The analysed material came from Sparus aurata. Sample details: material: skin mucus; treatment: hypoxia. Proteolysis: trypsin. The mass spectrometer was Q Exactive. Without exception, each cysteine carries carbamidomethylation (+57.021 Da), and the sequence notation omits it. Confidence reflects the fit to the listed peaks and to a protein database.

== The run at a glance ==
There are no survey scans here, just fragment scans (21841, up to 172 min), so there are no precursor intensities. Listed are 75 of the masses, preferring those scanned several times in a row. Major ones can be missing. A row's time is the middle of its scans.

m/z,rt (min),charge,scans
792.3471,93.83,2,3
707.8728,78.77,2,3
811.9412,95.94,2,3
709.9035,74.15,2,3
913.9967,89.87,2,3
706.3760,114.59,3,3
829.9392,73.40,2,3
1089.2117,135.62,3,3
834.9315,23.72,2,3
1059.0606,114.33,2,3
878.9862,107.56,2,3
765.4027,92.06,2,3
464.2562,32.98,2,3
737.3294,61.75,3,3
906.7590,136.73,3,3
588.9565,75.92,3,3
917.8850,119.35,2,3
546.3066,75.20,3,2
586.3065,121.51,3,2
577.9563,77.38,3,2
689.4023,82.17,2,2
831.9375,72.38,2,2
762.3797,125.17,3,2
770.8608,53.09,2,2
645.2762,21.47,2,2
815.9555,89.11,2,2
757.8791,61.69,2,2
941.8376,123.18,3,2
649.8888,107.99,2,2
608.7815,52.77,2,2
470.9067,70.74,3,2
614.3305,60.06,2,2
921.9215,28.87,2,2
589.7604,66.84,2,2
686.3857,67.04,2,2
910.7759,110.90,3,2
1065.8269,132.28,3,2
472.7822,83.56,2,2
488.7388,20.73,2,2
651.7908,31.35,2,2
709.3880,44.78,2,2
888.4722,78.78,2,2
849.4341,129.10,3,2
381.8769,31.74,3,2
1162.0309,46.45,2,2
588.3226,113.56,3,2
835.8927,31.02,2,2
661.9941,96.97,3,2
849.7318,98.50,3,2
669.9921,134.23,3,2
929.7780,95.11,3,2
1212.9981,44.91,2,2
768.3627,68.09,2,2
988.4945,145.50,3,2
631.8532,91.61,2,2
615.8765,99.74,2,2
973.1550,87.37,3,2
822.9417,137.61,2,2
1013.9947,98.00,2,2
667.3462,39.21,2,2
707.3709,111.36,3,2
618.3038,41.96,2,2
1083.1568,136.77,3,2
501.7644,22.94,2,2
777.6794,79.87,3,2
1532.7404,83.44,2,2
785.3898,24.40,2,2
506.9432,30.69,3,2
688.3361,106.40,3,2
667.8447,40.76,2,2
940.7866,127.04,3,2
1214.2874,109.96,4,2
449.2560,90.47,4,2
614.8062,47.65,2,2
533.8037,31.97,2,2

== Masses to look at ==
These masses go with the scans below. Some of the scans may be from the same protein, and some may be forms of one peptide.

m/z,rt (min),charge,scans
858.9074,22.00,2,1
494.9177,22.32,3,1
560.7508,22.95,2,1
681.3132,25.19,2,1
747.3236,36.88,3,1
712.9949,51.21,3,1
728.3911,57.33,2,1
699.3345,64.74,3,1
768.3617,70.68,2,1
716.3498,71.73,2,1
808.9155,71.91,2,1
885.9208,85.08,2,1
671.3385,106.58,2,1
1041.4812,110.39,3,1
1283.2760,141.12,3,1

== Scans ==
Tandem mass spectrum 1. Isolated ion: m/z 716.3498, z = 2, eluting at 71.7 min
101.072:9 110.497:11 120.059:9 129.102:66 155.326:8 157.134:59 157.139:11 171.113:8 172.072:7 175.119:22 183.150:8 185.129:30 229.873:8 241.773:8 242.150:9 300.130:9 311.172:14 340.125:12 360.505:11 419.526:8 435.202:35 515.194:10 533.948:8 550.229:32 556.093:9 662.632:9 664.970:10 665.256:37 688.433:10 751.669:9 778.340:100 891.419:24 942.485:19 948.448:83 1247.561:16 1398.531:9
Leading candidate: ALGNQGIIDDMER [0.99]
What each peak is: 175.119 [y1]; 435.202 [y3]; 550.229 [y4]; 665.256 [y5]; 778.340 [y6]; 891.419 [y7]; 948.448 [y8]; 1247.561 [y11]; 185.129 [b2]; 242.150 [b3]; 157.134 [a2]; 171.113 [internal-LG]; 172.072 [internal-GN]; 300.130 [internal-GNQ]; 101.072 [immonium Q]

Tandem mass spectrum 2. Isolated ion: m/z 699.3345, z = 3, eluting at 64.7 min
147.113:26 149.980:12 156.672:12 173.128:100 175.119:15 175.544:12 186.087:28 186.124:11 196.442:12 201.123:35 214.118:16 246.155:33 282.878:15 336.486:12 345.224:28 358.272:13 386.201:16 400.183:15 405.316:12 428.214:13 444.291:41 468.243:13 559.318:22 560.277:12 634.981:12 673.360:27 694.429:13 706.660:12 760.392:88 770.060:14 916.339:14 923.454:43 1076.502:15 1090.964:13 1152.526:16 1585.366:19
Leading candidate: TVANVDVGSTGGDYSNDVVAR [0.99]
What each peak is: 175.119 [y1]; 246.155 [y2]; 345.224 [y3]; 444.291 [y4]; 559.318 [y5]; 673.360 [y6]; 760.392 [y7]; 923.454 [y8]; 1152.526 [y11]; 201.123 [b2]; 386.201 [b4]; 468.243 [b5-NH3]; 173.128 [a2]; 186.087 [internal-AN]; 186.124 [internal-NV-CO]; 214.118 [internal-NV]; 400.183 [internal-ANVD]; 428.214 [internal-NVDV]

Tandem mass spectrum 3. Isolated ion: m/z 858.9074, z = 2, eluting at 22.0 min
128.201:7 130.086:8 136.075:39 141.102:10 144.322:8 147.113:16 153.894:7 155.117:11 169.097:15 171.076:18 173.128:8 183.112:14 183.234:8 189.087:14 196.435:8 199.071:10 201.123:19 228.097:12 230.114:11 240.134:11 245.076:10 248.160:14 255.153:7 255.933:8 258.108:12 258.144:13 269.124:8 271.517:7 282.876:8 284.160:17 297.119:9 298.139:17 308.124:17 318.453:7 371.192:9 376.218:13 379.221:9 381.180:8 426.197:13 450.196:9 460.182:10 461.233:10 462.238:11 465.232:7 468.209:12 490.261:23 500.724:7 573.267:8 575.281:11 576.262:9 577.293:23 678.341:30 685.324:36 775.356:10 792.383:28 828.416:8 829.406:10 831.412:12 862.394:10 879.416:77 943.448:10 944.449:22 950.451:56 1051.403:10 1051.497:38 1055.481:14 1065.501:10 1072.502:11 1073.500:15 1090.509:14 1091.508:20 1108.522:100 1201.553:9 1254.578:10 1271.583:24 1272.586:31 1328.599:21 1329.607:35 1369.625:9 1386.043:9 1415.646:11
Leading candidate: LSTSGYGTASNTSNQTK [0.99]
What each peak is: 147.113 [y1]; 248.160 [y2]; 376.218 [y3]; 490.261 [y4]; 577.293 [y5]; 678.341 [y6]; 792.383 [y7]; 879.416 [y8]; 950.451 [y9]; 1051.497 [y10]; 1108.522 [y11]; 1271.583 [y12]; 1328.599 [y13]; 1415.646 [y14]; 201.123 [b2]; 130.086 [y1-NH3]; 775.356 [y7-NH3]; 862.394 [y8-NH3]; 1090.509 [y11-H2O]; 183.112 [b2-H2O]; 284.160 [b3-H2O]; 371.192 [b4-H2O]; 173.128 [a2]; 171.076 [internal-ST-H2O]; 189.087 [internal-ST]; 230.114 [internal-QT]; 308.124 [internal-SGY]; 136.075 [immonium Y]; 1272.586 [y12 13C]

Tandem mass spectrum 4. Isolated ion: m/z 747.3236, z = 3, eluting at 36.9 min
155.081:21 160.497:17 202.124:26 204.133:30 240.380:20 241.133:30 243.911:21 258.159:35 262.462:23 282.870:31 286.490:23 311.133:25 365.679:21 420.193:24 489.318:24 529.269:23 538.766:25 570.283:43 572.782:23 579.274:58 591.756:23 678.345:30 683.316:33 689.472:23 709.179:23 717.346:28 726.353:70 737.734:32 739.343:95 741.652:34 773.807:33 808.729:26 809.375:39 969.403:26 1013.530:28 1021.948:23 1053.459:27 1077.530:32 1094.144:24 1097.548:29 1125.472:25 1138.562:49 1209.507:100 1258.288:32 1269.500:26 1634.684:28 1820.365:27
Leading candidate: QAQQERDEMADEMVNSSSGK [0.90]
What each peak is: 204.133 [y2]; 579.274 [y6]; 678.345 [y7]; 809.375 [y8]; 1053.459 [y10]; 311.133 [b3-NH3]; 420.193 [b7-NH3++]; 741.652 [p-NH3+++]

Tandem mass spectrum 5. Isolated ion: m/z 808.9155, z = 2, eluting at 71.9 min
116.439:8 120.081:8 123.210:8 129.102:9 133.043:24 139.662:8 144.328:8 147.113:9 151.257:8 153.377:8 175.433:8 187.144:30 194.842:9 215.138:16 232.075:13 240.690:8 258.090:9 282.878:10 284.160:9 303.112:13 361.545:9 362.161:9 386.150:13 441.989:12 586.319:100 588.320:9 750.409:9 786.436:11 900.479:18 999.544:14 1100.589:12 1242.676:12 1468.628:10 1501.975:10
Leading candidate: TLCAATVNSLPGGIDK [0.99]
What each peak is: 147.113 [y1]; 586.319 [y6]; 786.436 [y8]; 900.479 [y9]; 999.544 [y10]; 1100.589 [y11]; 1242.676 [y13]; 215.138 [b2]; 129.102 [y1-H2O]; 187.144 [a2]; 232.075 [internal-CA]; 303.112 [internal-CAA]; 133.043 [immonium C(cam)]

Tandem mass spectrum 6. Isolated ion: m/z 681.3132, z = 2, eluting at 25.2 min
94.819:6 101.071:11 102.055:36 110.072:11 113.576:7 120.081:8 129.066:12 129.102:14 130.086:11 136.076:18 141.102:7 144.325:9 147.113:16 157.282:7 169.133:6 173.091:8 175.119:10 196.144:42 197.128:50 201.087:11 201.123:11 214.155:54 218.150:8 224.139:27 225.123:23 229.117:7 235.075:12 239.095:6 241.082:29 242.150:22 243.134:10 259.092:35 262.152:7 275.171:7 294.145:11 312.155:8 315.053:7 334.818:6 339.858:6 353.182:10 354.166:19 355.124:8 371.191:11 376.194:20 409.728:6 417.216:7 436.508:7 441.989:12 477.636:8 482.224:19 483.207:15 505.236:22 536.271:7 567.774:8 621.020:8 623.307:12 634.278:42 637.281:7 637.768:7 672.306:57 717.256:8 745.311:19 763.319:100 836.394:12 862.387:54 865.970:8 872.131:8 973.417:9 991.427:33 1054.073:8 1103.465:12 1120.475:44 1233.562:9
Leading candidate: QLEEVEEENSR [0.99]
What each peak is: 175.119 [y1]; 262.152 [y2]; 376.194 [y3]; 505.236 [y4]; 634.278 [y5]; 763.319 [y6]; 862.387 [y7]; 991.427 [y8]; 1120.475 [y9]; 1233.562 [y10]; 242.150 [b2]; 371.191 [b3]; 745.311 [y6-H2O]; 973.417 [y8-H2O]; 224.139 [b2-H2O]; 225.123 [b2-NH3]; 353.182 [b3-H2O]; 354.166 [b3-NH3]; 482.224 [b4-H2O]; 483.207 [b4-NH3]; 101.071 [a1]; 214.155 [a2]; 672.306 [p-H2O++]; 201.123 [internal-EV-CO]; 229.117 [internal-EV]; 241.082 [internal-EE-H2O]; 243.134 [internal-LE]; 259.092 [internal-EE]; 102.055 [immonium E]

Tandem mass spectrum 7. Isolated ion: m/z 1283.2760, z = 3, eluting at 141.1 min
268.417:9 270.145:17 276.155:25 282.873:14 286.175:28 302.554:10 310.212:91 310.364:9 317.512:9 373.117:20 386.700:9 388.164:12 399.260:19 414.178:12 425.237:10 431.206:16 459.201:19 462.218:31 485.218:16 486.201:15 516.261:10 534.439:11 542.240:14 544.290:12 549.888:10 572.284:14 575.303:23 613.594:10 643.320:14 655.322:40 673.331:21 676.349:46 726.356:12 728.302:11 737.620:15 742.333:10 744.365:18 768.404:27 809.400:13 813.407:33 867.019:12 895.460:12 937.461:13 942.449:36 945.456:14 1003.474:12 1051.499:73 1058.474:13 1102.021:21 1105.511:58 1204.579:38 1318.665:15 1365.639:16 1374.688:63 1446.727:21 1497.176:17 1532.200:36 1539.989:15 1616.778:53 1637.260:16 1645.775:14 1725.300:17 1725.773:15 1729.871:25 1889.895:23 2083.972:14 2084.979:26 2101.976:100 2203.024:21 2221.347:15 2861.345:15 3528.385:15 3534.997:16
Leading candidate: LTLACGGIAMNSIDDLTPDCLGNAGLVYEHTLGEEK [0.90]
What each peak is: 276.155 [y2]; 462.218 [y4]; 575.303 [y5]; 676.349 [y6]; 813.407 [y7]; 942.449 [y8]; 1105.511 [y9]; 1204.579 [y10]; 1374.688 [y12]; 1616.778 [y15]; 1729.871 [y16]; 1889.895 [y17]; 945.456 [y17++]; 2101.976 [y19]; 1051.499 [y19++]; 2203.024 [y20]; 1102.021 [y20++]; 399.260 [b4]; 673.331 [b7]; 1645.775 [b16]; 1637.260 [b31++]; 2083.972 [y19-H2O]; 310.212 [b3-H2O]; 655.322 [b7-H2O]; 768.404 [b8-H2O]; 286.175 [internal-TLA]; 373.117 [internal-PDC]; 388.164 [internal-CGGI]; 486.201 [internal-PDCL]; 2084.979 [y19-H2O 13C]

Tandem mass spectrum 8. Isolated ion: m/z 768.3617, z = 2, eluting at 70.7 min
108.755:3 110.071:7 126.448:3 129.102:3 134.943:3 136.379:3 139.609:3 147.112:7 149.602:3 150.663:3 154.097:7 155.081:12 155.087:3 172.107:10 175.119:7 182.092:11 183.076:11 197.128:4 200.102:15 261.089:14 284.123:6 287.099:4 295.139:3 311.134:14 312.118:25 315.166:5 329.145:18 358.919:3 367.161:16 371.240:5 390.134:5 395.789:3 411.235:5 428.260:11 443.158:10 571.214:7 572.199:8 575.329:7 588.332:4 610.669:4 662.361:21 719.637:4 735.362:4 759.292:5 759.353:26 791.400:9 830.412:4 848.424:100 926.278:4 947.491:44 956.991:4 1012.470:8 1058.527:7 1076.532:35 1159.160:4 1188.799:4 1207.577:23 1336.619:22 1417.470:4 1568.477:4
Leading candidate: QAEMEVGESFGPVR [0.75]; alternatively other [0.25]
What each peak is: 175.119 [y1]; 371.240 [y3]; 428.260 [y4]; 575.329 [y5]; 662.361 [y6]; 791.400 [y7]; 848.424 [y8]; 947.491 [y9]; 1076.532 [y10]; 1207.577 [y11]; 1336.619 [y12]; 200.102 [b2]; 329.145 [b3]; 411.235 [y4-NH3]; 830.412 [y8-H2O]; 1058.527 [y10-H2O]; 182.092 [b2-H2O]; 183.076 [b2-NH3]; 311.134 [b3-H2O]; 312.118 [b3-NH3]; 443.158 [b4-NH3]; 571.214 [b5-H2O]; 572.199 [b5-NH3]; 172.107 [a2]; 759.353 [p-H2O++]; 155.081 [internal-GP]; 197.128 [internal-PV]; 261.089 [internal-EM]; 390.134 [internal-EME]

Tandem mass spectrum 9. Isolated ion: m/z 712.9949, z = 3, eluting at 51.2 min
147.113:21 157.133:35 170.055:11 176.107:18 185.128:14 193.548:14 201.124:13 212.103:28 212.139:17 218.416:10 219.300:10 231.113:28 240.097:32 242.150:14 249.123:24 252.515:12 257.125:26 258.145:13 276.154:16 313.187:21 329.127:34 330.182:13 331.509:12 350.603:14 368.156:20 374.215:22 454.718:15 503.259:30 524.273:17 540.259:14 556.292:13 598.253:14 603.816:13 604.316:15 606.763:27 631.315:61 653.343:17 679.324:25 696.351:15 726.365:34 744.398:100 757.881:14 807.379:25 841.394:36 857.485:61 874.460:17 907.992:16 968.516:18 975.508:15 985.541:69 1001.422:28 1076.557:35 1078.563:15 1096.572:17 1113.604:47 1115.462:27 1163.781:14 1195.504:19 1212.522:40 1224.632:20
Leading candidate: LPACPRQ(deam)TPNCDTTTFEK [0.80]; alternatively LPACPRQTPNCDTTTFEK selected as M+1 [0.10]
Deamidation and a 13C precursor both add about 1 Da.
What each peak is, taking the likeliest candidate: 147.113 [y1]; 276.154 [y2]; 524.273 [y4]; 726.365 [y6]; 841.394 [y7]; 1001.422 [y8]; 1115.462 [y9]; 1212.522 [y10]; 606.763 [y10++]; 258.145 [y2-H2O]; 1195.504 [y10-NH3]; 598.253 [y10-NH3++]; 807.379 [b7-NH3]; 454.718 [b8-NH3++]; 329.127 [internal-PAC]

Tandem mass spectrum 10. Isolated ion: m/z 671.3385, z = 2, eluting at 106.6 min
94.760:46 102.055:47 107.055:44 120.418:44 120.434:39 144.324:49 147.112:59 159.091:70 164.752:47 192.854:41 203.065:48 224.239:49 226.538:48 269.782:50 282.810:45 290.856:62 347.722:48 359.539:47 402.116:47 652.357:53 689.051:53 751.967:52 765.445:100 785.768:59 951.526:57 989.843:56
Leading candidate: DSSTWLTAYVAK [0.90]
What each peak is: 147.112 [y1]; 652.357 [y6]; 765.445 [y7]; 951.526 [y8]; 203.065 [b2]; 159.091 [immonium W]

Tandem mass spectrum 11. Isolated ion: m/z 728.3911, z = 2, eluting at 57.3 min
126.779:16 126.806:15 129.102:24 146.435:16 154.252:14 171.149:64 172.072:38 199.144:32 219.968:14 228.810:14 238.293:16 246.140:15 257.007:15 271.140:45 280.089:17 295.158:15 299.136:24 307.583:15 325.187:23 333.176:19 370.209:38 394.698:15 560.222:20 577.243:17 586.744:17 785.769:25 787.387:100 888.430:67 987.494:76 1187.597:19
Leading candidate: VVNGVVTPLDEGEK [0.99]
What each peak is: 333.176 [y3]; 577.243 [y5]; 787.387 [y7]; 888.430 [y8]; 987.494 [y9]; 199.144 [b2]; 370.209 [b4]; 129.102 [y1-H2O]; 560.222 [y5-NH3]; 171.149 [a2]; 172.072 [internal-NG]; 271.140 [internal-VNG]

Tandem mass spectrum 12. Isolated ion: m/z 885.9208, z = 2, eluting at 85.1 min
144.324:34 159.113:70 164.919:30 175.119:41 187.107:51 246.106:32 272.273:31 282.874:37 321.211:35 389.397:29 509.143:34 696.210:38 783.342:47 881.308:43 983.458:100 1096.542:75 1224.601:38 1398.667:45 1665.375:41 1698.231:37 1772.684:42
Leading candidate: SVADSSQLSLQYMADR [0.90]
What each peak is: 175.119 [y1]; 783.342 [y6]; 983.458 [y8]; 1096.542 [y9]; 1224.601 [y10]; 1398.667 [y12]; 187.107 [b2]; 159.113 [a2]

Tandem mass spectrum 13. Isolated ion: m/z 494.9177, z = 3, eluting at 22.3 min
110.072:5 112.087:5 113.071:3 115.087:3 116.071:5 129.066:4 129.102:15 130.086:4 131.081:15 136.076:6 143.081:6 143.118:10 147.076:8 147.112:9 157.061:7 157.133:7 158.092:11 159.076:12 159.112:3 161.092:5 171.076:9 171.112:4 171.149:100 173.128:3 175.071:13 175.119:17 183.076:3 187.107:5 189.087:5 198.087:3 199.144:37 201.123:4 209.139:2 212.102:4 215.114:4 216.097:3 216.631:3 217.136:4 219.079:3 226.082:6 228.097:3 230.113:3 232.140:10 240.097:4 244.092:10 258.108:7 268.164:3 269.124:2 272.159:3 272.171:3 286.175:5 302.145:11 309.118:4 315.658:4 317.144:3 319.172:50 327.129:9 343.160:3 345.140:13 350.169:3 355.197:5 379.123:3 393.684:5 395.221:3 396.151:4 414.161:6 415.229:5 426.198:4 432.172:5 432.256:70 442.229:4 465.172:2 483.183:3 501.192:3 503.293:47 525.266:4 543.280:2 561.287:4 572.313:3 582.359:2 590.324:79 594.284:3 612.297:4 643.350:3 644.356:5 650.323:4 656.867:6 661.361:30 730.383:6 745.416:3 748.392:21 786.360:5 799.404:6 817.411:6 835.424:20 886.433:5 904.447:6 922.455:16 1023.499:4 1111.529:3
Leading candidate: VVSSSTSSSASAISGR [0.99]
What each peak is: 175.119 [y1]; 232.140 [y2]; 319.172 [y3]; 432.256 [y4]; 216.631 [y4++]; 503.293 [y5]; 590.324 [y6]; 661.361 [y7]; 748.392 [y8]; 835.424 [y9]; 922.455 [y10]; 1023.499 [y11]; 199.144 [b2]; 286.175 [b3]; 561.287 [b6]; 158.092 [y1-NH3]; 215.114 [y2-NH3]; 302.145 [y3-NH3]; 415.229 [y4-NH3]; 572.313 [y6-H2O]; 643.350 [y7-H2O]; 730.383 [y8-H2O]; 817.411 [y9-H2O]; 904.447 [y10-H2O]; 268.164 [b3-H2O]; 355.197 [b4-H2O]; 442.229 [b5-H2O]; 543.280 [b6-H2O]; 171.149 [a2]; 131.081 [internal-SA-CO]; 147.076 [internal-SS-CO]; 157.061 [internal-SS-H2O]; 159.076 [internal-SA]; 159.112 [internal-VS-CO]; 161.092 [internal-ST-CO]; 171.076 [internal-ST-H2O]; 173.128 [internal-IS-CO]; 175.071 [internal-SS]; 187.107 [internal-VS]; 189.087 [internal-ST]; 201.123 [internal-IS]; 212.102 [internal-ASA-H2O]; 230.113 [internal-ASA]; 272.159 [internal-SAI]; 317.144 [internal-SASA]; 112.087 [immonium R-NH3]

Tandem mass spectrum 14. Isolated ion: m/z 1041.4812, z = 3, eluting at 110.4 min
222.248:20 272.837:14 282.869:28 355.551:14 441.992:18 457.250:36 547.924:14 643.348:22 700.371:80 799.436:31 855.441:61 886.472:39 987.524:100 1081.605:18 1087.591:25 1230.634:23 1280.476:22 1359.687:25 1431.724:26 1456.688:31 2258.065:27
Leading candidate: AKGDEEEEDYNLADIAEGSVTSVGSVNPAR [0.90]
What each peak is: 457.250 [y4]; 643.348 [y6]; 700.371 [y7]; 799.436 [y8]; 886.472 [y9]; 987.524 [y10]; 1230.634 [y13]; 1359.687 [y14]; 1280.476 [b11]

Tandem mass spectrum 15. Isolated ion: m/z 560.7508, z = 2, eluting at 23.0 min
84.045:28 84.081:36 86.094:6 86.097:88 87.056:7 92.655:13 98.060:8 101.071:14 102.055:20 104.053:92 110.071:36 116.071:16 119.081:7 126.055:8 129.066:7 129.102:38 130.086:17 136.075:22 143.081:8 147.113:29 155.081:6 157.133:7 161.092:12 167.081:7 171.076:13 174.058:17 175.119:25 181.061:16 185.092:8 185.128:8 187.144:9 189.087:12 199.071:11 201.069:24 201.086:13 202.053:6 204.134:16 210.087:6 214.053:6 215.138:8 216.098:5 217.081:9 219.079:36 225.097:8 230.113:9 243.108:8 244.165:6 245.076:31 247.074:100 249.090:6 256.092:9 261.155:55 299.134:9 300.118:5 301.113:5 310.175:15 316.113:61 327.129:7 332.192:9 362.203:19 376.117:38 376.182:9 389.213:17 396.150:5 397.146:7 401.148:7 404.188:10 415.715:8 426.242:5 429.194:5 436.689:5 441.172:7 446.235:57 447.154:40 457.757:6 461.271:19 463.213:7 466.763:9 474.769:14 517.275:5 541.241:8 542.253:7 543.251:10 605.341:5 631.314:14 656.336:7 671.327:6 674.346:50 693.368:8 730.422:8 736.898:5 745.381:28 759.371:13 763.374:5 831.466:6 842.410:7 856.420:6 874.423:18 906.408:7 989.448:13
Leading candidate: MSPVESGGDGGK [0.99]
What each peak is: 147.113 [y1]; 204.134 [y2]; 261.155 [y3]; 376.182 [y4]; 989.448 [y11]; 219.079 [b2]; 129.102 [y1-H2O]; 130.086 [y1-NH3]; 201.069 [b2-H2O]; 84.045 [immonium E-H2O]; 84.081 [immonium K-NH3]; 102.055 [immonium E]; 104.053 [immonium M]

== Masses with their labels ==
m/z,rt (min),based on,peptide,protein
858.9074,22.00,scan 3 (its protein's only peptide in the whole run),LSTSGYGTASNTSNQTK,AIG1-type G domain-containing protein (A0A671YX72) (rests on one peptide)
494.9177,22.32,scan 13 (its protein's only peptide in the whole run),VVSSSTSSSASAISGR,"Keratin, type I cytoskeletal 13-like (A0A671WDD1) (or a close relative) (rests on one peptide)"
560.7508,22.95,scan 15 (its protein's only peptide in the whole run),MSPVESGGDGGK,BBS1 (rests on one peptide)
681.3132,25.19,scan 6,QLEEVEEENSR,myh14
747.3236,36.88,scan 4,QAQQERDEMADEMVNSSSGK,myh14
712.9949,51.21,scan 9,LPACPRQ(deam)TPNCDTTTFEK (uncertain),Complement C3-like (A0A671YQN5)
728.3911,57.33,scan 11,VVNGVVTPLDEGEK,si:ch211-166a6.5
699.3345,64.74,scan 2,TVANVDVGSTGGDYSNDVVAR,Lysozyme g (A0A671VMJ2)
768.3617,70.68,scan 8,QAEMEVGESFGPVR (uncertain),-
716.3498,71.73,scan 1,ALGNQGIIDDMER,UAP1
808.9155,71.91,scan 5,TLCAATVNSLPGGIDK,Complement C3-like (A0A671YQN5)
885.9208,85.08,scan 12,SVADSSQLSLQYMADR,si:dkey-103j14.5
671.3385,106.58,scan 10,DSSTWLTAYVAK,Complement C3-like (A0A671YQN5)
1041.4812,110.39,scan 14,AKGDEEEEDYNLADIAEGSVTSVGSVNPAR,XRCC5
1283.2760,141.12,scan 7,LTLACGGIAMNSIDDLTPDCLGNAGLVYEHTLGEEK,CCT6B

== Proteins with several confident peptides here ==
- Scans 4 and 6: 2 peptides of Myosin-10-like (myh14, A0A671X426). These scans cover residues 1749-1768 and 1929-1939 of its 2039 residues.
- Scans 5, 9 and 10: 3 peptides of Complement C3-like (LOC115582874, A0A671YQN5). These scans cover residues 772-789, 1071-1082 and 1153-1168 of its 1660 residues.